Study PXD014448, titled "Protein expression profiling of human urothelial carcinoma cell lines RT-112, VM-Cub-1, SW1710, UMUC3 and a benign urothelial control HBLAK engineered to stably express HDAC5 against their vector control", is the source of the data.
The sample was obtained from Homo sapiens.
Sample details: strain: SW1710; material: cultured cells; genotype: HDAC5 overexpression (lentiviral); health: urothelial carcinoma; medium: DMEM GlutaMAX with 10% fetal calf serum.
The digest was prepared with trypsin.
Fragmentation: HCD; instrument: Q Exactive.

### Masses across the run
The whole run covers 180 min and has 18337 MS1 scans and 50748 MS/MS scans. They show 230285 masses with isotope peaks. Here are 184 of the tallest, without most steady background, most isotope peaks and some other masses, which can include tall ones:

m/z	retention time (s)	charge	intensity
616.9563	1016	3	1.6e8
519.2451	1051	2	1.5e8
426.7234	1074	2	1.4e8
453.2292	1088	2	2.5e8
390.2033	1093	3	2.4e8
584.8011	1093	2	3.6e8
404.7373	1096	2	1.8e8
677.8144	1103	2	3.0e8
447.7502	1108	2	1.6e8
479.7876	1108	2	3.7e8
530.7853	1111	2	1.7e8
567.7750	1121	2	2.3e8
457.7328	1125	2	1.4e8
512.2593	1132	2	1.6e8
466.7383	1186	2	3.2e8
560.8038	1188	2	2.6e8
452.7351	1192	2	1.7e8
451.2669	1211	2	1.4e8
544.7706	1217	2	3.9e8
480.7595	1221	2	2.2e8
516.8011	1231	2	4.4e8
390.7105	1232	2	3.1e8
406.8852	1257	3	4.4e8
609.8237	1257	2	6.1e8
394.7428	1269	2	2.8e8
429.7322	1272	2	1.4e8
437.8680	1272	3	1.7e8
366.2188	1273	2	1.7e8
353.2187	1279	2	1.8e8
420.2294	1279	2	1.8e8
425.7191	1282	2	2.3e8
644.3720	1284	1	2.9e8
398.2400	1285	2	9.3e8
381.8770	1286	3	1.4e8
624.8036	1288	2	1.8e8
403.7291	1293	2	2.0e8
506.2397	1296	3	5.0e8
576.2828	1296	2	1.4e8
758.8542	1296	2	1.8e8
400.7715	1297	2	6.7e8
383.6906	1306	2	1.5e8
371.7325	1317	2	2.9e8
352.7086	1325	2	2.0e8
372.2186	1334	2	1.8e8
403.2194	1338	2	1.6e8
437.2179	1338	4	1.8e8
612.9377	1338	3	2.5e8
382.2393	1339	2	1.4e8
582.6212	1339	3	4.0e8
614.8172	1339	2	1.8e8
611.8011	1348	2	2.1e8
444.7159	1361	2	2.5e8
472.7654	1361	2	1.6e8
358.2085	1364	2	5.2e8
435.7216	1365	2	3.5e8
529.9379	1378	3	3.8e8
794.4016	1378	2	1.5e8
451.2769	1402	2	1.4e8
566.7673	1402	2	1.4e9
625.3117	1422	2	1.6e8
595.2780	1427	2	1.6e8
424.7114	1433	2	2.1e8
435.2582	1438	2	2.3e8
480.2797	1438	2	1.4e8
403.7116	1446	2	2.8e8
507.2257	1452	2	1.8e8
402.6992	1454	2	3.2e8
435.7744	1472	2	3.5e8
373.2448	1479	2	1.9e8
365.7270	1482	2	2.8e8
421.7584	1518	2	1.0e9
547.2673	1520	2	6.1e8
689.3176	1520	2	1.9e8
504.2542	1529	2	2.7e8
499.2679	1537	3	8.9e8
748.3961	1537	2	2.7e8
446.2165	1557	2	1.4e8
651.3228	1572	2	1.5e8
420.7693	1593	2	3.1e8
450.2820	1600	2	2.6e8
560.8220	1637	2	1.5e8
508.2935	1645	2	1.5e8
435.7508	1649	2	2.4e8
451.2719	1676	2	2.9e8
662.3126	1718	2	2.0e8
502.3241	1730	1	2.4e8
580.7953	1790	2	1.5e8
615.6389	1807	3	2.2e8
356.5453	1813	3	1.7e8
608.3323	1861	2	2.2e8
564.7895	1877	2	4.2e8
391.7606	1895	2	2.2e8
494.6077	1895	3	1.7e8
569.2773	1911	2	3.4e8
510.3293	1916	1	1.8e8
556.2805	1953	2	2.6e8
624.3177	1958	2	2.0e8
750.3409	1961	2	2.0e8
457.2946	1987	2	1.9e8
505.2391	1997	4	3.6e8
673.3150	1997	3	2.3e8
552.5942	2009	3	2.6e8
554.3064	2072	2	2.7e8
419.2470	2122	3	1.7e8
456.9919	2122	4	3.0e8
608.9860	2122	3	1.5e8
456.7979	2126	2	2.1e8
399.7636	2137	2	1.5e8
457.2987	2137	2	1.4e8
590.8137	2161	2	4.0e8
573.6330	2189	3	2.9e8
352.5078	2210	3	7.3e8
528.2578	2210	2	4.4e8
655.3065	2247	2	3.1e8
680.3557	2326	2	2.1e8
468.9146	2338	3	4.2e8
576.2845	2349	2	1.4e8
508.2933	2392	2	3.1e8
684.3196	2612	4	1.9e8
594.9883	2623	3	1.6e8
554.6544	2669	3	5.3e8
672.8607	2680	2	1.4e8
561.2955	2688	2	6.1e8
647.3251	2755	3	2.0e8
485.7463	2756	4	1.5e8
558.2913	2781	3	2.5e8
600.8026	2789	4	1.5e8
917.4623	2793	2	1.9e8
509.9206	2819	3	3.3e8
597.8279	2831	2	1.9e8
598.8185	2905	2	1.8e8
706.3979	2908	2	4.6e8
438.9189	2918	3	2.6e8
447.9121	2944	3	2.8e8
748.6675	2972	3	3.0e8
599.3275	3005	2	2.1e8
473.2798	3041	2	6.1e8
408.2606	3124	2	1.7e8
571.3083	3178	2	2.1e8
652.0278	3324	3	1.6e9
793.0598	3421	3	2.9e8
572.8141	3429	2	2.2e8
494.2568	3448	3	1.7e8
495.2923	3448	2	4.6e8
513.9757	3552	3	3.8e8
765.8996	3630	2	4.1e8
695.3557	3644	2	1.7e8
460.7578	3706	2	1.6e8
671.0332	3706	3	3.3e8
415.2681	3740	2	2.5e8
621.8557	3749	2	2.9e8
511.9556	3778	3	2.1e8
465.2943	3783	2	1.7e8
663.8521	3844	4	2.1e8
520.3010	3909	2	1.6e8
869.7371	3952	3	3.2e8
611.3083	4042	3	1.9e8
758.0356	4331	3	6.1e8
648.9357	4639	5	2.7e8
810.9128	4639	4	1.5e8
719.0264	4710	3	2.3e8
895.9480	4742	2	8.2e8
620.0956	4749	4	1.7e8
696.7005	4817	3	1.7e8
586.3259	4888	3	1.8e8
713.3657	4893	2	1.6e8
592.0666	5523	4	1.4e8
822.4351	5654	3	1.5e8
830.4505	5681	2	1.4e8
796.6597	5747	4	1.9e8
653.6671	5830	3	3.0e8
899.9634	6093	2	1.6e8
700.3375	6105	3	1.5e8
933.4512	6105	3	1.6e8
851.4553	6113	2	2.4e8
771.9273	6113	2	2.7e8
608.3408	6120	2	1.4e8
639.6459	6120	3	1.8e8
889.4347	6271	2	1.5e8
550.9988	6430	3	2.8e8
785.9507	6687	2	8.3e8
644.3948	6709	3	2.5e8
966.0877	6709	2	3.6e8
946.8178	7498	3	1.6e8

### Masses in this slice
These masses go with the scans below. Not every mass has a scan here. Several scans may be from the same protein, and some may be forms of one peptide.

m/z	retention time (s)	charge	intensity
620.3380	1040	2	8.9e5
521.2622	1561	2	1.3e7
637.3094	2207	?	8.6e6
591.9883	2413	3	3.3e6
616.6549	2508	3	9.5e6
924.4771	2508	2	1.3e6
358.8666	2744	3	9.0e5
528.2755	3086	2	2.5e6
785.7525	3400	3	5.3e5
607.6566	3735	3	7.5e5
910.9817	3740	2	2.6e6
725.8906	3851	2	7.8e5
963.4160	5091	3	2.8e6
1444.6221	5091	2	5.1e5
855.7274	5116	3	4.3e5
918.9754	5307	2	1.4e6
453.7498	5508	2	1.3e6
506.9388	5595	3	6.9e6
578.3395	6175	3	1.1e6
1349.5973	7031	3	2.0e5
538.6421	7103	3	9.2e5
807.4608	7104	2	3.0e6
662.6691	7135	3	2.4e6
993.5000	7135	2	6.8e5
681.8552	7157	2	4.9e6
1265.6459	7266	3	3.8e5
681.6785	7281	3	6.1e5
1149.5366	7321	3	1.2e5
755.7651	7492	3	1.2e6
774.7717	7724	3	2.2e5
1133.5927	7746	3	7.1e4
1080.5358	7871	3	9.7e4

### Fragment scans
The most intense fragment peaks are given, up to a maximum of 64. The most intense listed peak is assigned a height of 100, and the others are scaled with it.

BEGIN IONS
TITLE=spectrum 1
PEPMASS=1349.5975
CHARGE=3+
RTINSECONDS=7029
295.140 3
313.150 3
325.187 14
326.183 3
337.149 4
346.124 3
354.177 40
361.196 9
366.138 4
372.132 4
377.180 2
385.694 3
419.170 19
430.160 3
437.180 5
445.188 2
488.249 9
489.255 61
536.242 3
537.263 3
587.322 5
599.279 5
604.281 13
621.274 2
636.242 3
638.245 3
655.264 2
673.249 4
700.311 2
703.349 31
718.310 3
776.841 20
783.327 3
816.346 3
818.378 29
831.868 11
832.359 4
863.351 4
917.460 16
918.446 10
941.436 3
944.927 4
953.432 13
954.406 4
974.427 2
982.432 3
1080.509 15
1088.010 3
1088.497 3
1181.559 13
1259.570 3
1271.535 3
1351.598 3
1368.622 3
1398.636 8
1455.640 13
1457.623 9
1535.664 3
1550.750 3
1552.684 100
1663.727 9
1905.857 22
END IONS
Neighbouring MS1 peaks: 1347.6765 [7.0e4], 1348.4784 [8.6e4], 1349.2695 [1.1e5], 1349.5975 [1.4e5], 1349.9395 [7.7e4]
Matches:
1. YSWVSEEPLNYVGWQDGEPQQPGGC[Carbamidomethyl]TYVDVDGAWR selected as M+2 (fairly high, 85%)
2. other (very low, 15%)
From: C-type mannose receptor 2 (MRC2, Q9UBG0)
Assignments:
361.196: y2
489.255: y4
604.281: y5
703.349: y6
818.378: y7
917.460: y8
1080.509: y9
1181.559: y10
1455.640: y13
1552.684: y14
776.841: y14^2
1905.857: y17
953.432: y17^2
437.180: b3
536.242: b4
1368.622: b11
1535.664: y14-NH3
1663.727: y15-NH3
831.868: y15-H2O^2
832.359: y15-NH3^2
944.927: y17-NH3^2
419.170: b3-H2O
863.351: b7-H2O
1351.598: b11-NH3
325.187: int PLN
346.124: int SEE
354.177: int PQQ
372.132: int PGGC[Carbamidomethyl]
377.180: int NYV
488.249: int PLNY
587.322: int PLNYV
636.242: int PGGC[Carbamidomethyl]TY

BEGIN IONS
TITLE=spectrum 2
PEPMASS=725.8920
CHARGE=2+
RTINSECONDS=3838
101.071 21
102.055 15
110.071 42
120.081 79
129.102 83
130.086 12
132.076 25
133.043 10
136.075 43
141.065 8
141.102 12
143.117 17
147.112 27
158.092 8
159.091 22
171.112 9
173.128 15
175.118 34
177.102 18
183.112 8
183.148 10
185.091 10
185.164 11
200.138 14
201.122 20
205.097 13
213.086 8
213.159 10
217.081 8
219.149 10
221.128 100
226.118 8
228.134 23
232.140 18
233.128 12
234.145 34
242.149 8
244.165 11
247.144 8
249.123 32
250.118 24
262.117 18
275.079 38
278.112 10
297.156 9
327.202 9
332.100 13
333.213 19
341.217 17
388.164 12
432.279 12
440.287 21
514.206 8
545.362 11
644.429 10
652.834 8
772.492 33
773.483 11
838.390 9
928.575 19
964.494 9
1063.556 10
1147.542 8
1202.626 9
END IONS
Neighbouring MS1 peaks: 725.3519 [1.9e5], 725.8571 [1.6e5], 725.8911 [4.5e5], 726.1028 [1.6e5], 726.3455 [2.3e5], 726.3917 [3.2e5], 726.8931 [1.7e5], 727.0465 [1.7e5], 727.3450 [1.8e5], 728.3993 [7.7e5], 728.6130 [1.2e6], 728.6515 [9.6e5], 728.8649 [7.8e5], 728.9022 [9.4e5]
Matches:
1. TFNC[Carbamidomethyl]GVGAVLVVSK (high, 99%)
From: Trifunctional purine biosynthetic protein adenosine-3 (GART, P22102)
Assignments:
147.112: y1
234.145: y2
333.213: y3
432.279: y4
545.362: y5
644.429: y6
772.492: y8
928.575: y10
249.123: b2
129.102: y1-H2O
130.086: y1-NH3
221.128: a2
228.134: int VGA
327.202: int VGAV
332.100: int NC[Carbamidomethyl]G
341.217: int GAVL
120.081: imm. F
133.043: imm. C(cam)

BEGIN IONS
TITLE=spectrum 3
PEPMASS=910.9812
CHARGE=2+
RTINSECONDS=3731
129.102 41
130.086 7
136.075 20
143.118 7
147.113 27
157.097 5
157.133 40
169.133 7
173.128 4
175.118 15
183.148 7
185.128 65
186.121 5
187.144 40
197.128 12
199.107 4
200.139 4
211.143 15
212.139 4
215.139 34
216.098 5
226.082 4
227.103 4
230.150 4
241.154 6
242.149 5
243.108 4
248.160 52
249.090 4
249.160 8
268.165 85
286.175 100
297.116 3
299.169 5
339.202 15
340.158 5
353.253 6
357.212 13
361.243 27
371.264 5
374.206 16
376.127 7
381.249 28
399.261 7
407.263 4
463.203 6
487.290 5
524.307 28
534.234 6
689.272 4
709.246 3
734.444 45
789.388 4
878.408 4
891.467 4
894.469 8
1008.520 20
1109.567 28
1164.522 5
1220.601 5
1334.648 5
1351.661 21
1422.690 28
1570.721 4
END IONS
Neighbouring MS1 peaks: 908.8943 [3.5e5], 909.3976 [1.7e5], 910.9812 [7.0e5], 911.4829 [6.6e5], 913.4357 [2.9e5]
Matches:
1. AITIANQTNC[Carbamidomethyl]PLYITK (high, 99%)
From: Dihydropyrimidinase-related protein 2 (DPYSL2, Q16555)
Assignments:
147.113: y1
248.160: y2
361.243: y3
524.307: y4
734.444: y6
894.469: y7
1008.520: y8
1109.567: y9
1351.661: y11
1422.690: y12
185.128: b2
286.175: b3
399.261: b4
129.102: y1-H2O
130.086: y1-NH3
230.150: y2-H2O
1220.601: y10-NH3
1334.648: y11-NH3
268.165: b3-H2O
381.249: b4-H2O
157.133: a2
371.264: a4
183.148: int PL-CO
187.144: int IT-CO
197.128: int IT-H2O
211.143: int PL
215.139: int IT
216.098: int TN
243.108: int NQ
299.169: int IAN
374.206: int PLY
376.127: int TNC[Carbamidomethyl]
487.290: int PLYI
534.234: int C[Carbamidomethyl]PLY
136.075: imm. Y

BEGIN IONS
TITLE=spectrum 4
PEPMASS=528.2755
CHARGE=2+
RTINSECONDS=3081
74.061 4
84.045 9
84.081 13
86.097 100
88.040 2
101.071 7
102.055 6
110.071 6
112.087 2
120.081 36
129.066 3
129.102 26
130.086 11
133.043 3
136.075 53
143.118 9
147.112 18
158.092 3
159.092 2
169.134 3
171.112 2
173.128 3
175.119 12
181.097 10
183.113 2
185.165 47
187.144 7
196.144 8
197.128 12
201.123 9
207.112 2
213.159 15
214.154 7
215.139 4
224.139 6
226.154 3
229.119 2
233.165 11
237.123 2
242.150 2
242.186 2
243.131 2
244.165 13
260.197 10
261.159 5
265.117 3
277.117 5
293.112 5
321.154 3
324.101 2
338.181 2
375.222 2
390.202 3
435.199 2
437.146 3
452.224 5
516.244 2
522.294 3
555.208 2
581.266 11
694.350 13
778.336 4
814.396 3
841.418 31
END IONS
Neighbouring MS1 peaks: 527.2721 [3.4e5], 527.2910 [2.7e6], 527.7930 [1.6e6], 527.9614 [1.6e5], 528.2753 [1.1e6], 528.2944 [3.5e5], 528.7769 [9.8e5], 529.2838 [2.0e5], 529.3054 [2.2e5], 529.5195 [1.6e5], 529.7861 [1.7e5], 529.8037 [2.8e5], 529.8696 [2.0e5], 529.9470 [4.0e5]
Matches:
1. QLYEFDIK (high, 98%)
From: N-acetylglucosamine-6-sulfatase (GNS, P15586)
Assignments:
147.112: y1
260.197: y2
375.222: y3
522.294: y4
814.396: y6
242.150: b2
129.102: y1-H2O
130.086: y1-NH3
242.186: y2-H2O
224.139: b2-H2O
516.244: b4-H2O
778.336: b6-H2O
101.071: a1
214.154: a2
201.123: int DI-CO
229.119: int DI
265.117: int YE-CO
277.117: int EF
293.112: int YE
555.208: int YEFD
84.045: imm. E-H2O
84.081: imm. K-NH3
86.097: imm. L/I
88.040: imm. D
102.055: imm. E
120.081: imm. F
136.075: imm. Y
Another precursor seems to contribute: VIFLENYR, 2+, precursor 527.29. Ions: y1 175.119, b2 213.159, y2 338.181, y3 452.224, y4 581.266, y5 694.350, y6 841.418

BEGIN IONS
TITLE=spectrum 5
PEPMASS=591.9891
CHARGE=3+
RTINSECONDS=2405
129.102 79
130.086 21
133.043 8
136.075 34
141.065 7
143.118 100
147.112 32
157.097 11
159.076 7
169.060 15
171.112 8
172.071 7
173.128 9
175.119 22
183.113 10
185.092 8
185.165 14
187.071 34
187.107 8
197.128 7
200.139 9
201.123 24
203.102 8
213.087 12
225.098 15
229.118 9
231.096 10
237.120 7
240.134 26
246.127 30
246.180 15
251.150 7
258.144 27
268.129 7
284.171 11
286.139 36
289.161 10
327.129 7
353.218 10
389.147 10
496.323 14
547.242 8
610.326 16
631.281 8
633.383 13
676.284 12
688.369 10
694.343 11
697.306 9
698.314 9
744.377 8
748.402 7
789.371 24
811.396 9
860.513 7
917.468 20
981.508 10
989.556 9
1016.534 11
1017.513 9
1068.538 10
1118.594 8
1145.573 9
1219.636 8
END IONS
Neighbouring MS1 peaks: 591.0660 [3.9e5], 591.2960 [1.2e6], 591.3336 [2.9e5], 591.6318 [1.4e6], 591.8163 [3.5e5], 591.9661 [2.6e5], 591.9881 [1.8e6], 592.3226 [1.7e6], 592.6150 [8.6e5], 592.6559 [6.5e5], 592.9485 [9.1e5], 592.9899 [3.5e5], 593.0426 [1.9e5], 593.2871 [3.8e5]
Matches:
1. EGVIGVTEEQVHHIVK (high, 99%)
From: SUN domain-containing protein 2 (SUN2, Q9UH99)
Assignments:
147.112: y1
246.180: y2
496.323: y4
633.383: y5
860.513: y7
989.556: y8
1118.594: y9
1219.636: y10
610.326: y10^2
688.369: y12^2
187.071: b2
286.139: b3
129.102: y1-H2O
130.086: y1-NH3
169.060: b2-H2O
268.129: b3-H2O
159.076: a2
258.144: a3

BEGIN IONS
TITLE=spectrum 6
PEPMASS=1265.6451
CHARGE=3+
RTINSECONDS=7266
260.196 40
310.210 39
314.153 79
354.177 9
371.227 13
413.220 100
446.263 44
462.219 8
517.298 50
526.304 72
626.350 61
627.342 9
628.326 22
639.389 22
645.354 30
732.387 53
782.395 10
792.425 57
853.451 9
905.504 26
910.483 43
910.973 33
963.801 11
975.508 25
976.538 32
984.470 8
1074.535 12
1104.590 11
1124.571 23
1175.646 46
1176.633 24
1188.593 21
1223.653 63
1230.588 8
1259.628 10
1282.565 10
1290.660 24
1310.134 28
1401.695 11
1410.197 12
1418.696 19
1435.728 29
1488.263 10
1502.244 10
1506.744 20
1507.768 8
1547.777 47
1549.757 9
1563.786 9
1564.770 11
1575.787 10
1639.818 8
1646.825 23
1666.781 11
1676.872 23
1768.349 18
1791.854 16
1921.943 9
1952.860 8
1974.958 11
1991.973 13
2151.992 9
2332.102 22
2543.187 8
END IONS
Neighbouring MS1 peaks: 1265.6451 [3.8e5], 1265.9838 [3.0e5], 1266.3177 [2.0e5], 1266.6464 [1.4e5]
Matches:
1. M[Oxidation]LVVLLQ[Ammonia-loss]ANRDPDAGIDEAQVEQDAQALFQAGELK (very low, 15%)
2. M[Oxidation]LVVLLQAN[Ammonia-loss]RDPDAGIDEAQVEQDAQALFQAGELK (very low, 15%)
3. other (medium, 70%)
From: Annexin A5 (ANXA5, P08758), if the peptide is right
Assignments for the leading candidate:
260.196: y2
446.263: y4
517.298: y5
645.354: y6
792.425: y7
905.504: y8
976.538: y9
1104.590: y10
1175.646: y11
1290.660: y12
1547.777: y14
1646.825: y15
1974.958: y18
2543.187: y24
853.451: b16^2
910.973: b17^2
1124.571: b21^2
1410.197: b26^2
1502.244: b28^2
1575.787: b29^2
1639.818: b30^2
1768.349: b33^2
371.227: y3-H2O
627.342: y6-H2O
628.326: y6-NH3
1401.695: y13-NH3
1666.781: b31-NH3^2
1259.628: precursor-H2O^3

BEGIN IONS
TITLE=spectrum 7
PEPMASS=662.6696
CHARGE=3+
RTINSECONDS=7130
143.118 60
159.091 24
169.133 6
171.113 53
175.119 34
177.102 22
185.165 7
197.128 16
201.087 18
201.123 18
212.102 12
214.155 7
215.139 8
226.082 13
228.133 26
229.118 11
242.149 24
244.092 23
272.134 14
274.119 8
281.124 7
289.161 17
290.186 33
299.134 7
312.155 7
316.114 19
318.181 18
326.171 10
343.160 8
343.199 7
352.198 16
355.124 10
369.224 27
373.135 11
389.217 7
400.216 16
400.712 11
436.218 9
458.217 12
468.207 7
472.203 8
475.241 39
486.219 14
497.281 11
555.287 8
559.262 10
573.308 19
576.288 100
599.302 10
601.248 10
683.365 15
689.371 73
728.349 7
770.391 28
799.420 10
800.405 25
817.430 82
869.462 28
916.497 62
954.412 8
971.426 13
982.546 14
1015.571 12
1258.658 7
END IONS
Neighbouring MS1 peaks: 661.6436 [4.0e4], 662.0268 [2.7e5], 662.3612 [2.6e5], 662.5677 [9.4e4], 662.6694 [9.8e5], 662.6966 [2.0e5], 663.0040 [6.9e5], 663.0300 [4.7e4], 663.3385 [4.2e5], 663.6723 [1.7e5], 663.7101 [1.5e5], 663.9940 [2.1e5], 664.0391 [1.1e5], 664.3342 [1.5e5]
Matches:
1. GLAEDIENEVVQITWNR (high, 99%)
From: 116 kDa U5 small nuclear ribonucleoprotein component (EFTUD2, Q15029)
Assignments:
175.119: y1
289.161: y2
475.241: y3
576.288: y4
689.371: y5
817.430: y6
916.497: y7
1015.571: y8
1258.658: y10
171.113: b2
242.149: b3
486.219: b5
599.302: b6
728.349: b7
971.426: b9
272.134: y2-NH3
458.217: y3-NH3
559.262: y4-NH3
799.420: y6-H2O
800.405: y6-NH3
400.216: y6-H2O^2
468.207: b5-H2O
954.412: b9-NH3
143.118: a2
214.155: a3
197.128: int IT-H2O
201.087: int AE
201.123: int DI-CO
215.139: int IT
226.082: int EN-H2O
228.133: int VQ
229.118: int DI
244.092: int EN
316.114: int AED
343.160: int NEV
343.199: int QIT
355.124: int ENE-H2O
373.135: int ENE
472.203: int DIEN
159.091: imm. W

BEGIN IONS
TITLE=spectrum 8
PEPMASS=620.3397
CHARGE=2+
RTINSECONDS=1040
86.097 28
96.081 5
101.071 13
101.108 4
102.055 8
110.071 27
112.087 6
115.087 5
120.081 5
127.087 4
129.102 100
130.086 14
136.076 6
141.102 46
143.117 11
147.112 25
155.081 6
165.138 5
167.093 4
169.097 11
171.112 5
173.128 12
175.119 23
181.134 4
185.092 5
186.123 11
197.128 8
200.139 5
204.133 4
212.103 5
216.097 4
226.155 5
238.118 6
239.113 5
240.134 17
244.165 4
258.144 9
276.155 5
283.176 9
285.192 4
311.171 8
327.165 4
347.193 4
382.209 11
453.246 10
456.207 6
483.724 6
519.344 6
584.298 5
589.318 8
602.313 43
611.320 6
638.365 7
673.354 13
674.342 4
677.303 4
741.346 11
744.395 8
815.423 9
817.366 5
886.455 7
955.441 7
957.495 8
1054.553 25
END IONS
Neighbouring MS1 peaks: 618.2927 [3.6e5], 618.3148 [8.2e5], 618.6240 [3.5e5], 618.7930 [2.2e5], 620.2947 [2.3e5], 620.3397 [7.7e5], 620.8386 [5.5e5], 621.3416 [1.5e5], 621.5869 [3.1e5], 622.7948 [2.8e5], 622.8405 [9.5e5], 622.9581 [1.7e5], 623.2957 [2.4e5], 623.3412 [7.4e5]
Matches:
1. KGVYVPYTQGK (medium, 70%)
2. other (very low, 30%)
From: Beta-secretase 1 (BACE1, P56817), if the peptide is right
Assignments:
147.112: y1
204.133: y2
1054.553: y9
186.123: b2
285.192: b3
129.102: y1-H2O
130.086: y1-NH3
169.097: b2-NH3
101.108: a1
101.071: imm. Q
136.076: imm. Y

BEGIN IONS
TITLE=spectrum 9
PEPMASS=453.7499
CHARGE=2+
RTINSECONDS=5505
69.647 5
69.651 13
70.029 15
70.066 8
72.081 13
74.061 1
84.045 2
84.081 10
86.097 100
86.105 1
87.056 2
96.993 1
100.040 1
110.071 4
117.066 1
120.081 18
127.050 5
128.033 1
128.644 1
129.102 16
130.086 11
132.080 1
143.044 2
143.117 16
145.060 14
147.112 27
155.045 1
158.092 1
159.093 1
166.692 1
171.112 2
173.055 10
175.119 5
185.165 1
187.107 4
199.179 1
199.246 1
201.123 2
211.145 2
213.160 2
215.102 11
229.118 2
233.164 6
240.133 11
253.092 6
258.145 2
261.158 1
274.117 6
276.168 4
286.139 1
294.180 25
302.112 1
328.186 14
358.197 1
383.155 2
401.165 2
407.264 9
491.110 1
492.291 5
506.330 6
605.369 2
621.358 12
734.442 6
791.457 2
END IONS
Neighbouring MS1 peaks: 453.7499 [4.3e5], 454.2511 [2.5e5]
Matches:
1. N[Deamidated]GLDVLFK (high, 99%)
From: Mitochondrial 2-oxoglutarate/malate carrier protein (SLC25A11, Q02978)
Assignments:
147.112: y1
294.180: y2
407.264: y3
506.330: y4
621.358: y5
734.442: y6
791.457: y7
173.055: b2
286.139: b3
401.165: b4
129.102: y1-H2O
130.086: y1-NH3
276.168: y2-H2O
155.045: b2-H2O
383.155: b4-H2O
145.060: a2
258.145: a3
143.117: int GL-CO
171.112: int GL
185.165: int VL-CO
187.107: int DV-CO
201.123: int LD-CO
213.160: int VL
215.102: int DV
229.118: int LD
233.164: int LF-CO
261.158: int LF
328.186: int LDV
72.081: imm. V
84.081: imm. K-NH3
86.097: imm. L/I
120.081: imm. F

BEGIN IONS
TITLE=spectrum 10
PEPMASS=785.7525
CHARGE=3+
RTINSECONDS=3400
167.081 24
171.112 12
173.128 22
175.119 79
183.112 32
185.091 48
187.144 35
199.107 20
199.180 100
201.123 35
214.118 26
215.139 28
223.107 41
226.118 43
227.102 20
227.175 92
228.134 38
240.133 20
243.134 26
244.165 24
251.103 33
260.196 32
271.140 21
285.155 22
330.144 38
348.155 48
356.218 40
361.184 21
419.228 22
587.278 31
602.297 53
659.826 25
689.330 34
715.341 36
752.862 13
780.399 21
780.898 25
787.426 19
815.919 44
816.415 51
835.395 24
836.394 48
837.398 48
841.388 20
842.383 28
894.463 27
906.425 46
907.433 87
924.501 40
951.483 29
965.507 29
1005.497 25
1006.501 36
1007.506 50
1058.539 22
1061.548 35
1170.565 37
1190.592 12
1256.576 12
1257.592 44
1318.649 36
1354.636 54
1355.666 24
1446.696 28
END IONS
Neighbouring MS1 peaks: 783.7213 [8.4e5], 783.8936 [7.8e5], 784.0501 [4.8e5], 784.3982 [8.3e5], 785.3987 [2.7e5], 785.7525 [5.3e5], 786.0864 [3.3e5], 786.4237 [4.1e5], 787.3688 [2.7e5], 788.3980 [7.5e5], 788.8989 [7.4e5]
Matches:
1. LLEVNGVALQGAEHHEAVEALR (high, 99%)
From: Protein scribble homolog (SCRIB, Q14160)
Assignments:
175.119: y1
787.426: y7
1061.548: y9
1190.592: y10
1318.649: y12
659.826: y12^2
1446.696: y13
780.399: y14^2
815.919: y15^2
227.175: b2
356.218: b3
715.341: y13-NH3^2
199.180: a2
228.134: int GVA
271.140: int VNG
780.898: y14^2 iso1
816.415: y15^2 iso1

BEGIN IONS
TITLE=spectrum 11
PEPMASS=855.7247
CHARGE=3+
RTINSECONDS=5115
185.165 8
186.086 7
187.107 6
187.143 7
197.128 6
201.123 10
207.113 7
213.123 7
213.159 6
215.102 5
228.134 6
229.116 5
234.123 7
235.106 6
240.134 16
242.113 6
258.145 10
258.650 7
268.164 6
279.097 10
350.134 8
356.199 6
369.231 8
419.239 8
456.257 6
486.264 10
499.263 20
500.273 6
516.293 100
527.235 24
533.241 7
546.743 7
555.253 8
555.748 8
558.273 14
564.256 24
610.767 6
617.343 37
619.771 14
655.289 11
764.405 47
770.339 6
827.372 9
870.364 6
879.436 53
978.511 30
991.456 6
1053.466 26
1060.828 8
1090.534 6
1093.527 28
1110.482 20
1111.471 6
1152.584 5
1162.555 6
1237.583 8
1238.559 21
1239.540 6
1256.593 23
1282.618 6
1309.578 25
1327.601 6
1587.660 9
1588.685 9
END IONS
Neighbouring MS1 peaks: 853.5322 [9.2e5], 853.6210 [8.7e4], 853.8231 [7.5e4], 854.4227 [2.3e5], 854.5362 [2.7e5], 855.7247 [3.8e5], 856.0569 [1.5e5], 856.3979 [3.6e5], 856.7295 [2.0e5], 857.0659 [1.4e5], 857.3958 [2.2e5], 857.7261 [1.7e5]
Matches:
1. [Carbamidomethyl]-VTYHPDGPEGQAYDVDFTPPFR (low, 60%)
2. VTYH[Carbamidomethyl]PDGPEGQAYDVDFTPPFR (very low, 5%)
3. other (very low, 35%)
From: Lysine--tRNA ligase (KARS1, Q15046), if the peptide is right
Assignments for the leading candidate:
419.239: y3
516.293: y4
258.650: y4^2
617.343: y5
764.405: y6
879.436: y7
978.511: y8
1093.527: y9
1256.593: y10
258.145: b2
558.273: b4
770.339: b6
827.372: b7
1053.466: b9
527.235: b9^2
1110.482: b10
555.748: b10^2
1238.559: b11
619.771: b11^2
1309.578: b12
655.289: b12^2
1587.660: b14
499.263: y4-NH3
240.134: b2-H2O
546.743: b10-H2O^2
610.767: b11-H2O^2
186.086: int GQ
187.107: int DV-CO
207.113: int AY-CO
215.102: int DV
235.106: int AY
279.097: int YD
350.134: int AYD

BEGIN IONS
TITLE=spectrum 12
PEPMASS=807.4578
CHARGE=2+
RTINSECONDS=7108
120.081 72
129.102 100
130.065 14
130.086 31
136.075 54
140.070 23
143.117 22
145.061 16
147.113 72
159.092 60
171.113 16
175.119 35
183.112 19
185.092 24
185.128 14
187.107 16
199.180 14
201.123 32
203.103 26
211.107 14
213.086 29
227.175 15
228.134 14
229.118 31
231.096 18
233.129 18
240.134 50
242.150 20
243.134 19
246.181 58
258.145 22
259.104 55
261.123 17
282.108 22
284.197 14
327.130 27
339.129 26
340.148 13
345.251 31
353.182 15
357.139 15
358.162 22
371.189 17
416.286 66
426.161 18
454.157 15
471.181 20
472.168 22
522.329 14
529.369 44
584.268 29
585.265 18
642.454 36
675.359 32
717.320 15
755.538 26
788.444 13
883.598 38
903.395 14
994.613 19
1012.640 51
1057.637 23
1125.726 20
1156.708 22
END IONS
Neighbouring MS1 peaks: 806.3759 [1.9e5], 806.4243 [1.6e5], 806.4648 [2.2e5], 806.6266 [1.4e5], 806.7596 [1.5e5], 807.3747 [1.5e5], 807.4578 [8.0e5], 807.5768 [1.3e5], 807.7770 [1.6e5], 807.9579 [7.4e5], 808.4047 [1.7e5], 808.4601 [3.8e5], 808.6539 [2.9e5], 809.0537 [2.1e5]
Matches:
1. ETSGNLEQLLLAVVK (high, 99%)
From: Annexin A5 (ANXA5, P08758)
Assignments:
147.113: y1
246.181: y2
345.251: y3
416.286: y4
529.369: y5
642.454: y6
755.538: y7
883.598: y8
1012.640: y9
1125.726: y10
231.096: b2
129.102: y1-H2O
130.086: y1-NH3
213.086: b2-H2O
357.139: b4-H2O
471.181: b5-H2O
472.168: b5-NH3
584.268: b6-H2O
203.103: a2
259.104: int SGN
284.197: int LAV
353.182: int LEQ-H2O
371.189: int LEQ

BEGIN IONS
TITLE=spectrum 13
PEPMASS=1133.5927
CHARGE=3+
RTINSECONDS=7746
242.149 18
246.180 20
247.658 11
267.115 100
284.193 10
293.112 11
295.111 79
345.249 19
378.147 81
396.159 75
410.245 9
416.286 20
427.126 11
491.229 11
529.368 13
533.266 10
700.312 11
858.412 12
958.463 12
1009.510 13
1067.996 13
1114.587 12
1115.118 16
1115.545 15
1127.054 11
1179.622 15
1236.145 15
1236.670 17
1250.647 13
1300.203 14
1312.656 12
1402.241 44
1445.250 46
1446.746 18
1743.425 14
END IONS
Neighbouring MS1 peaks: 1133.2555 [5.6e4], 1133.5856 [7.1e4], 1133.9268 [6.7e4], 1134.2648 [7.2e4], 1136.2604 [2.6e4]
Compared with scan 12, the neutral mass is about 1784.86 Da heavier. Shared peaks include that scan's y2, y3, y4 and y5.
Matches:
1. YMTISGFQIEETIDRETSGN[Deamidated]LEQLLLAVVK (medium, 65%)
2. YMTISGFQIEETIDRETSGNLEQ[Deamidated]LLLAVVK (very low, 10%)
3. other (very low, 25%)
From: Annexin A5 (ANXA5, P08758), if the peptide is right
Assignments for the leading candidate:
246.180: y2
345.249: y3
416.286: y4
529.368: y5
1179.622: y21^2
1300.203: y23^2
1402.241: y25^2
295.111: b2
396.159: b3
378.147: b3-H2O
491.229: b4-H2O
267.115: a2
242.149: int QI

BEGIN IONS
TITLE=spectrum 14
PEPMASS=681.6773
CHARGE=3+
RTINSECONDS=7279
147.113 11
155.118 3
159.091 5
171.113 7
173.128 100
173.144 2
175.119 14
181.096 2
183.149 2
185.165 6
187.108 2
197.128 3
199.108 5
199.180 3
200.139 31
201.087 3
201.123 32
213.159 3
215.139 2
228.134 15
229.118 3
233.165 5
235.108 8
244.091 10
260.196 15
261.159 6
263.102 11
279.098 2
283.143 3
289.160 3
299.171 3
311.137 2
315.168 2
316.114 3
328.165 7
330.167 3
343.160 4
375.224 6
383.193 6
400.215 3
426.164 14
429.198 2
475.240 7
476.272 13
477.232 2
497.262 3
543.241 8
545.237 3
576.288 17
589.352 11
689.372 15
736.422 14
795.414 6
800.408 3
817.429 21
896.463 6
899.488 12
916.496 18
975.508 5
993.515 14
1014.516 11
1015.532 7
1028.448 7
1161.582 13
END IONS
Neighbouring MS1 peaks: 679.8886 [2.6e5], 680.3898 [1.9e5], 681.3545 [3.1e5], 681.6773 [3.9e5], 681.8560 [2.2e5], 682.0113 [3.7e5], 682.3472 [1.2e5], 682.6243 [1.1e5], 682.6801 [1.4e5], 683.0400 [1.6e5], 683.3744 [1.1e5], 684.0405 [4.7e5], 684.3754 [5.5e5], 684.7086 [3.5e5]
Relative to scan 7, the neutral mass is about 57.02 Da heavier. Shared peaks include scan 7's y1, y2, y3, y4, y5, y6 and y7. Shifted by that mass: scan 7's b2 to 228.134, b3 to 299.171, b5 to 543.241, b9 to 1028.448.
Matches:
1. [Carbamidomethyl]-GLAEDIENEVVQITWNR (medium, 75%)
2. other (very low, 25%)
From: 116 kDa U5 small nuclear ribonucleoprotein component (EFTUD2, Q15029), if the peptide is right
Assignments:
175.119: y1
289.160: y2
475.240: y3
576.288: y4
689.372: y5
817.429: y6
916.496: y7
228.134: b2
299.171: b3
543.241: b5
1028.448: b9
800.408: y6-NH3
400.215: y6-H2O^2
200.139: a2
316.114: int AED
343.160: int NEV
429.198: int LAED
159.091: imm. W

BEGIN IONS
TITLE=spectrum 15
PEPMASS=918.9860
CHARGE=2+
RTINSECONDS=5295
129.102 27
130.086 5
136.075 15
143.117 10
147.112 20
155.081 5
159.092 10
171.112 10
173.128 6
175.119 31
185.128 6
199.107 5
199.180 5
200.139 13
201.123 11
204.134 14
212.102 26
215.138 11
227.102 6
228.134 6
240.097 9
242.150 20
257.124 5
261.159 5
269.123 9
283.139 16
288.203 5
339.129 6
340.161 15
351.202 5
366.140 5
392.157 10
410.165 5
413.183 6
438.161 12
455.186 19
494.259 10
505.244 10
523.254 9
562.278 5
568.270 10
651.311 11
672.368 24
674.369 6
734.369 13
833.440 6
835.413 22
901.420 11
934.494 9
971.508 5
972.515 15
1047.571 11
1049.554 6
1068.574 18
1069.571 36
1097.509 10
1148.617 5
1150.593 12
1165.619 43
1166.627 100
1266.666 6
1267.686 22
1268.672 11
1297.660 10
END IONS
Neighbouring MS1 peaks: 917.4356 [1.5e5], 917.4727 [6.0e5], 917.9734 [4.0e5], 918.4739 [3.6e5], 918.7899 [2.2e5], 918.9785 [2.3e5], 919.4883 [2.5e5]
Matches:
1. GLIQQFTTITGASESVGK (fairly high, 90%)
From: UBX domain-containing protein 7 (UBXN7, O94888)
Assignments:
147.112: y1
204.134: y2
734.369: y8
835.413: y9
1049.554: y11
1150.593: y12
1297.660: y13
171.112: b2
129.102: y1-H2O
130.086: y1-NH3
143.117: a2
Another precursor seems to contribute: DGPNALTPPPTTPEWIK, 2+, precursor 917.47. Ions: b5 455.186, b6 568.270, y5 672.368, y9 1068.574, y10 1165.619, y11 1266.666

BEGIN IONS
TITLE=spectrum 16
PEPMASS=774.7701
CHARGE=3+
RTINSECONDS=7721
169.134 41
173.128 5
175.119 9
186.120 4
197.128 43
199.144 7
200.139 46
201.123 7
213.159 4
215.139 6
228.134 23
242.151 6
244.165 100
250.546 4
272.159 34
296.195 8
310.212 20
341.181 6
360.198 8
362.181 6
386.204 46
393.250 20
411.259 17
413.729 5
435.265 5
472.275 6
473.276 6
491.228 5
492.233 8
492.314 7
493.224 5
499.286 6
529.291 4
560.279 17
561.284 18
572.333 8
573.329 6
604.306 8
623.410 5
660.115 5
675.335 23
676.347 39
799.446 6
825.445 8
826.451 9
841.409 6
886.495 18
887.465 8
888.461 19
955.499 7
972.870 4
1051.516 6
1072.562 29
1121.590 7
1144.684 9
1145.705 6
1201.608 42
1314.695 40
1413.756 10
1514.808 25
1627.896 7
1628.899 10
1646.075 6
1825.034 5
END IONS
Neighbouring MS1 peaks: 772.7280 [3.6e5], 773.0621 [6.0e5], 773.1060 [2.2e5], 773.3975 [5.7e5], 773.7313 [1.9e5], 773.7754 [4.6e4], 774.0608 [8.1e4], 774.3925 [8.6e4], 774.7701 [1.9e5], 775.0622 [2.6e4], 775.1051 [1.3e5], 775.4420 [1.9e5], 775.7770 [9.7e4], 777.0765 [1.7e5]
Matches:
1. [Carbamidomethyl]-TLNIPVLTVIEWSQVHFLR (low, 55%)
2. other (low, 45%)
From: Lysosome membrane protein 2 (SCARB2, Q14108), if the peptide is right
Assignments:
175.119: y1
435.265: y3
572.333: y4
799.446: y6
886.495: y7
1072.562: y8
1201.608: y9
1314.695: y10
1413.756: y11
1514.808: y12
1627.896: y13
272.159: b2
386.204: b3
499.286: b4
244.165: a2
169.134: int PV-CO
173.128: int TV-CO
197.128: int PV
200.139: int LN-CO
201.123: int TV
213.159: int VL
215.139: int LT
228.134: int LN
310.212: int IPV
411.259: int PVLT
623.410: int PVLTVI
1628.899: y13 iso1

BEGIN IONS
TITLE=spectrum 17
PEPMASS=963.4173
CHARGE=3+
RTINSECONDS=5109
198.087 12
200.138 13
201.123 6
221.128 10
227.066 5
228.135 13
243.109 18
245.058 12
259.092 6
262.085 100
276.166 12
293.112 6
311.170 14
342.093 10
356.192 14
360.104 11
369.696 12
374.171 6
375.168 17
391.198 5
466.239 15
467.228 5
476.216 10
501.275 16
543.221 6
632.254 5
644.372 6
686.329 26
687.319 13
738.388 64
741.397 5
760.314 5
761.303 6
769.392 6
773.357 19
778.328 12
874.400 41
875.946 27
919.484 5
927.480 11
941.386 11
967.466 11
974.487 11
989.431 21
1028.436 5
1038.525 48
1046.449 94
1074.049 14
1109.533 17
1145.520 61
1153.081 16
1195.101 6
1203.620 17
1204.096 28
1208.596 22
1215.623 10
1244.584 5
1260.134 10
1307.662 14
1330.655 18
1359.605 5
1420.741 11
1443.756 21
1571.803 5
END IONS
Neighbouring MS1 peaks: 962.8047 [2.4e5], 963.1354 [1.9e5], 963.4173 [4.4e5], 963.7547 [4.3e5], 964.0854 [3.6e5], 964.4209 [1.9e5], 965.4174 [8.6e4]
Matches:
1. QVYEEEYGSSLEDDVVGDTSGYYQR (high, 99%)
From: Annexin A5 (ANXA5, P08758)
Assignments:
466.239: y3
686.329: y5
773.357: y6
874.400: y7
989.431: y8
1046.449: y9
1145.520: y10
1244.584: y11
1359.605: y12
228.135: b2
391.198: b3
778.328: b6
941.386: b7
1028.436: y9-H2O
374.171: b3-NH3
632.254: b5-NH3
760.314: b6-H2O
761.303: b6-NH3
200.138: a2
342.093: int EDD-H2O
360.104: int EDD

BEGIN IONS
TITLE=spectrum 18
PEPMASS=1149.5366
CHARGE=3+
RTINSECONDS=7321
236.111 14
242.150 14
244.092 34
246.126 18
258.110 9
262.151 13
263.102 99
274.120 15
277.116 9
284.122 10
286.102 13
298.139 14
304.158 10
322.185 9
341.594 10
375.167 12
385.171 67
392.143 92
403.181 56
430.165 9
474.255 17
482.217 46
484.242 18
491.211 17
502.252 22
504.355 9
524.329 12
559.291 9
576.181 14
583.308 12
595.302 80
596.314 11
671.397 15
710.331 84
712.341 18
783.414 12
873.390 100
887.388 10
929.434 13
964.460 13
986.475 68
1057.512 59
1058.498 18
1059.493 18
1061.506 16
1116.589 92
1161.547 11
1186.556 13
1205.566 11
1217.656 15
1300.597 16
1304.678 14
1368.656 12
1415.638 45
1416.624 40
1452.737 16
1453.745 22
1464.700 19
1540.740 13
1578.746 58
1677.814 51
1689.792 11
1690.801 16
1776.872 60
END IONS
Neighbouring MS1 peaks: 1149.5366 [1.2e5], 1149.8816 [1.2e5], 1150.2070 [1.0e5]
Matches:
1. DFEVSQLYDC[Carbamidomethyl]NWIVVNC[Carbamidomethyl]STPANYFHVLR (fairly high, 90%)
From: 2-oxoglutarate dehydrogenase-like, mitochondrial (OGDHL, Q9ULD0)
Assignments:
524.329: y4
671.397: y5
1116.589: y9
1304.678: y11
1464.700: y12
1578.746: y13
1677.814: y14
1776.872: y15
263.102: b2
392.143: b3
491.211: b4

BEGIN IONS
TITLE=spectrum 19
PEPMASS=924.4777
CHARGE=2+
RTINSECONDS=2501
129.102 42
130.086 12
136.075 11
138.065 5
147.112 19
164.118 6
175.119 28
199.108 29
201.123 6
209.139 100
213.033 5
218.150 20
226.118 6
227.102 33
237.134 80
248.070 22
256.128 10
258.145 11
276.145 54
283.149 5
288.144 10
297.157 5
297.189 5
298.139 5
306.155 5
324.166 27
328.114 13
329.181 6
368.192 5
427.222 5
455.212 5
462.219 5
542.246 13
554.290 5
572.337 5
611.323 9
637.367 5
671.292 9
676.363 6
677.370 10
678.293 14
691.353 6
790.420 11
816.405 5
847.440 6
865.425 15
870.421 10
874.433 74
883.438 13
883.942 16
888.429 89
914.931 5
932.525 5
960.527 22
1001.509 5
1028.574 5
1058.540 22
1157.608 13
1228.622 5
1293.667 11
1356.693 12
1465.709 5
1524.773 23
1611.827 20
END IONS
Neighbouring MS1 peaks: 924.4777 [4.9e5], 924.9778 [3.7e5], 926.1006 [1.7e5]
Matches:
1. HVSPAGAAVGIPLSEDEAK (high, 99%)
From: Bifunctional purine biosynthesis protein ATIC (ATIC, P31939)
Assignments:
147.112: y1
218.150: y2
462.219: y4
678.293: y6
888.429: y8
1001.509: y9
1058.540: y10
1157.608: y11
1228.622: y12
1356.693: y14
1524.773: y16
1611.827: y17
237.134: b2
324.166: b3
691.353: b8
790.420: b9
847.440: b10
960.527: b11
129.102: y1-H2O
130.086: y1-NH3
201.123: y2-NH3
329.181: y3-H2O
870.421: y8-H2O
306.155: b3-H2O
209.139: a2
932.525: a11
226.118: int PAG
256.128: int SPA
297.157: int PAGA
368.192: int PAGAA
542.246: int PLSED

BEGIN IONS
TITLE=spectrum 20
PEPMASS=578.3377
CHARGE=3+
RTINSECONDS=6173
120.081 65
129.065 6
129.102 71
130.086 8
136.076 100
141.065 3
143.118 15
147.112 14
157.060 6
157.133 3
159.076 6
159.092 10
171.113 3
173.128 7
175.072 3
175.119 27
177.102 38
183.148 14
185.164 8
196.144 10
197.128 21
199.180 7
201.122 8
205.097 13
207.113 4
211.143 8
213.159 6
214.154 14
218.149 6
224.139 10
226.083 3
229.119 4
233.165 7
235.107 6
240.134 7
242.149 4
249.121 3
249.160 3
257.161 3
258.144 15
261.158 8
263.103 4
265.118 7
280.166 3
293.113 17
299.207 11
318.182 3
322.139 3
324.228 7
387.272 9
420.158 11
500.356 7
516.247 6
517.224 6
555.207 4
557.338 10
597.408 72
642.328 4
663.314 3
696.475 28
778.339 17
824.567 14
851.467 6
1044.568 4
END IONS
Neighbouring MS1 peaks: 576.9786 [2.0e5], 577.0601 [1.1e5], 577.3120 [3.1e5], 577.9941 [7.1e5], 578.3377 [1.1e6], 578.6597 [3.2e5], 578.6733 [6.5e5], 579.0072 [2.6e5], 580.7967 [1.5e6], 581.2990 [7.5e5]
Matches:
1. QLYEFDIKVPLLVR (high, 99%)
From: N-acetylglucosamine-6-sulfatase (GNS, P15586)
Assignments:
175.119: y1
387.272: y3
500.356: y4
597.408: y5
299.207: y5^2
696.475: y6
824.567: y7
242.149: b2
257.161: y2-NH3
224.139: b2-H2O
516.247: b4-H2O
517.224: b4-NH3
663.314: b5-H2O
778.339: b6-H2O
214.154: a2
183.148: int PL-CO
185.164: int LV-CO
197.128: int VP
201.122: int DI-CO
211.143: int PL
213.159: int LV
229.119: int DI
235.107: int FD-CO
263.103: int FD
265.118: int YE-CO
293.113: int YE
324.228: int PLL
555.207: int YEFD
120.081: imm. F
136.076: imm. Y

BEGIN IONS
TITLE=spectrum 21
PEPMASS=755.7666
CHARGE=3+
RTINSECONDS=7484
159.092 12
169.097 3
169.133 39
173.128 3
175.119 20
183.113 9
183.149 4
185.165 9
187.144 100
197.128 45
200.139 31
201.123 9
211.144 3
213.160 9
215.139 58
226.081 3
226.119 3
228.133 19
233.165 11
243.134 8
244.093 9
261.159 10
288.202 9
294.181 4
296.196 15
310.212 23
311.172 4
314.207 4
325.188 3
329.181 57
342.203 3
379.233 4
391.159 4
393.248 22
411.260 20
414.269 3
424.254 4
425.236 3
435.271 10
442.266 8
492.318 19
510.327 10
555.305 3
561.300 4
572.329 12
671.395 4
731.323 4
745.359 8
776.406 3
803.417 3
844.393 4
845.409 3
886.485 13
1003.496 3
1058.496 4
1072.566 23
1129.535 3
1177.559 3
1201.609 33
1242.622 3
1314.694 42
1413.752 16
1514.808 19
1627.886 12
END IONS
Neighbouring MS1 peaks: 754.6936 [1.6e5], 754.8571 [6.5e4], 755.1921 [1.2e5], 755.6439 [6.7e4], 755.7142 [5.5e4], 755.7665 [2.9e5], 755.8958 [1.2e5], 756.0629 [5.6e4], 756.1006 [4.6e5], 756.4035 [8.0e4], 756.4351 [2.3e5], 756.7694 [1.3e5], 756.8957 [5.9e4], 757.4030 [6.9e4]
Matches:
1. TLNIPVLTVIEWSQVHFLR (high, 99%)
From: Lysosome membrane protein 2 (SCARB2, Q14108)
Assignments:
175.119: y1
288.202: y2
435.271: y3
572.329: y4
671.395: y5
886.485: y7
1072.566: y8
1201.609: y9
1314.694: y10
1413.752: y11
1514.808: y12
1627.886: y13
215.139: b2
329.181: b3
442.266: b4
555.305: y4-NH3
197.128: b2-H2O
311.172: b3-H2O
424.254: b4-H2O
425.236: b4-NH3
187.144: a2
414.269: a4
173.128: int TV-CO
183.113: int TV-H2O
183.149: int IP-CO
185.165: int VL-CO
200.139: int LN-CO
201.123: int TV
211.144: int IP
213.160: int VL
228.133: int LN
233.165: int FL-CO
243.134: int IE
261.159: int FL
296.196: int VLT-H2O
310.212: int IPV
314.207: int VLT
325.188: int NIP
342.203: int VIE
411.260: int PVLT
510.327: int PVLTV
159.092: imm. W

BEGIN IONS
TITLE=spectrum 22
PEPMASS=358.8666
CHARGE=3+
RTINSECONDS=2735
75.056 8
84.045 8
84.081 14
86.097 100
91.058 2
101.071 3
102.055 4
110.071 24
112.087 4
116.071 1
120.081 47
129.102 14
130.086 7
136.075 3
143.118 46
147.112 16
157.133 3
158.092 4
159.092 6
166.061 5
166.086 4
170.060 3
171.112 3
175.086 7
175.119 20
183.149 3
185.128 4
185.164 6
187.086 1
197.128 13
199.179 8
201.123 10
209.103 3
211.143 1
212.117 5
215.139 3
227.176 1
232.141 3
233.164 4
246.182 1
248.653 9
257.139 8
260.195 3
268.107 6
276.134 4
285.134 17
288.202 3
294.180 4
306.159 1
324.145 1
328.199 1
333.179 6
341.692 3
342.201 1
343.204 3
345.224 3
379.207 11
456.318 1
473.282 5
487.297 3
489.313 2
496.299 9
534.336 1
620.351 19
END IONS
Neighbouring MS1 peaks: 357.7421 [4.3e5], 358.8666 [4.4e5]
Matches:
1. GIFHFQLGR (high, 99%)
From: RNA polymerase II subunit A C-terminal domain phosphatase (CTDP1, Q9Y5B0)
Assignments:
175.119: y1
232.141: y2
345.224: y3
473.282: y4
620.351: y5
379.207: y6^2
171.112: b2
158.092: y1-NH3
328.199: y3-NH3
143.118: a2
257.139: int FH-CO
276.134: int FQ
285.134: int FH
84.045: imm. Q-NH3
86.097: imm. L/I
101.071: imm. Q
110.071: imm. H
112.087: imm. R-NH3
120.081: imm. F

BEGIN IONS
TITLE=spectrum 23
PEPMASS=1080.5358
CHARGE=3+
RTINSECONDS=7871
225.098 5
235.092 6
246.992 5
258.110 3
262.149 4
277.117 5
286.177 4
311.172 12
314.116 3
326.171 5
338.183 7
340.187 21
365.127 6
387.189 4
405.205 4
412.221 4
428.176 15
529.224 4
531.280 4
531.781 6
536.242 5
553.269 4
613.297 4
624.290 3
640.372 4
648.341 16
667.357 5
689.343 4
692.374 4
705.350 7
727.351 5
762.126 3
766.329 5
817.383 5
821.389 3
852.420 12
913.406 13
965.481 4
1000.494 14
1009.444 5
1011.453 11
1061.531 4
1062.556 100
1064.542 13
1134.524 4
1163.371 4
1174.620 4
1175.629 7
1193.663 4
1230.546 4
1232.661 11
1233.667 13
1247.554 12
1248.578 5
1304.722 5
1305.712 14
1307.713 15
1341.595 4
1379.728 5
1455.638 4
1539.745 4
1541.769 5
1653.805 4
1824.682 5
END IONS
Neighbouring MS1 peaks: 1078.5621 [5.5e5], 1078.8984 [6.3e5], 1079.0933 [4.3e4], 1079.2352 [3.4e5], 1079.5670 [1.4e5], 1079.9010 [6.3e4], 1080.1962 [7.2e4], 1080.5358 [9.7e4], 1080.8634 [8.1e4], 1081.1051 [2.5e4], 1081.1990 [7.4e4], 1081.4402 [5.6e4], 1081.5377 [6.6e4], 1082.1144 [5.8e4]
Matches:
1. QTSGATTEADWVPLELC[Carbamidomethyl]FGIPLFSSELNR selected as M+1 (fairly high, 90%)
From: Protein FAM91A1 (FAM91A1, Q658Y4)
Assignments:
531.280: y4
705.350: y6
852.420: y7
1062.556: y9
531.781: y9^2
1175.629: y10
1232.661: y11
1379.728: y12
1539.745: y13
1247.554: b12
428.176: b5-NH3
529.224: b6-NH3
340.187: int PLE
365.127: int C[Carbamidomethyl]FG
613.297: int PLELC[Carbamidomethyl]
1233.667: y11 iso1

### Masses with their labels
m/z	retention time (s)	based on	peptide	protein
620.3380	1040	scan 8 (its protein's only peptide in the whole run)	KGVYVPYTQGK (uncertain)	BACE1, if the peptide is right (rests on one peptide)
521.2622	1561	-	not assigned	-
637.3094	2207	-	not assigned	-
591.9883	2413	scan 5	EGVIGVTEEQVHHIVK	SUN2
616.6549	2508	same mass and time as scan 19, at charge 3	HVSPAGAAVGIPLSEDEAK	ATIC
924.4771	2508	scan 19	HVSPAGAAVGIPLSEDEAK	ATIC
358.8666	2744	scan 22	GIFHFQLGR	CTDP1
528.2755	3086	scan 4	QLYEFDIK	GNS
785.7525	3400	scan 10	LLEVNGVALQGAEHHEAVEALR	SCRIB
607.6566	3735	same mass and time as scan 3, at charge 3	AITIANQTNC[Carbamidomethyl]PLYITK	DPYSL2
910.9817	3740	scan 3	AITIANQTNC[Carbamidomethyl]PLYITK	DPYSL2
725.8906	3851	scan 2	TFNC[Carbamidomethyl]GVGAVLVVSK	GART
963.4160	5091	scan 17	QVYEEEYGSSLEDDVVGDTSGYYQR	ANXA5
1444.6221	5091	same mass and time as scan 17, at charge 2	QVYEEEYGSSLEDDVVGDTSGYYQR	ANXA5
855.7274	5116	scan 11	[Carbamidomethyl]-VTYHPDGPEGQAYDVDFTPPFR (uncertain)	KARS1, if the peptide is right
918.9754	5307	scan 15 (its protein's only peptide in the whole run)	GLIQQFTTITGASESVGK	UBXN7 (rests on one peptide)
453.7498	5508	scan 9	N[Deamidated]GLDVLFK	SLC25A11
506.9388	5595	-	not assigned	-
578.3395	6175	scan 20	QLYEFDIKVPLLVR	GNS
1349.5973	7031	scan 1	YSWVSEEPLNYVGWQDGEPQQPGGC[Carbamidomethyl]TYVDVDGAWR selected as M+2	MRC2
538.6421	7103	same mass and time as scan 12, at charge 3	ETSGNLEQLLLAVVK	ANXA5
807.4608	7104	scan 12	ETSGNLEQLLLAVVK	ANXA5
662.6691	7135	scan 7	GLAEDIENEVVQITWNR	EFTUD2
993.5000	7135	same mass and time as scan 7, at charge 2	GLAEDIENEVVQITWNR	EFTUD2
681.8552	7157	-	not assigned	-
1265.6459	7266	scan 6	M[Oxidation]LVVLLQ[Ammonia-loss]ANRDPDAGIDEAQVEQDAQALFQAGELK (only a guess)	ANXA5, if the peptide is right
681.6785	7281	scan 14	[Carbamidomethyl]-GLAEDIENEVVQITWNR (uncertain)	EFTUD2, if the peptide is right
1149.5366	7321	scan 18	DFEVSQLYDC[Carbamidomethyl]NWIVVNC[Carbamidomethyl]STPANYFHVLR	OGDHL
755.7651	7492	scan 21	TLNIPVLTVIEWSQVHFLR	SCARB2
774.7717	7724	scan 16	[Carbamidomethyl]-TLNIPVLTVIEWSQVHFLR (uncertain)	SCARB2, if the peptide is right
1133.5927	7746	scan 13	YMTISGFQIEETIDRETSGN[Deamidated]LEQLLLAVVK (uncertain)	ANXA5, if the peptide is right
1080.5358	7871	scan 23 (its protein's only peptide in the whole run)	QTSGATTEADWVPLELC[Carbamidomethyl]FGIPLFSSELNR selected as M+1	FAM91A1 (rests on one peptide)

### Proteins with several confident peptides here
- Scans 4 and 20: 2 peptides of N-acetylglucosamine-6-sulfatase (GNS, P15586). These scans cover residues 342-355 of its 552 residues.
- Scans 12 and 17: 2 peptides of Annexin A5 (ANXA5, P08758). These scans cover residues 127-151 and 228-242 of its 320 residues. Scans 6 and 13 may belong here too.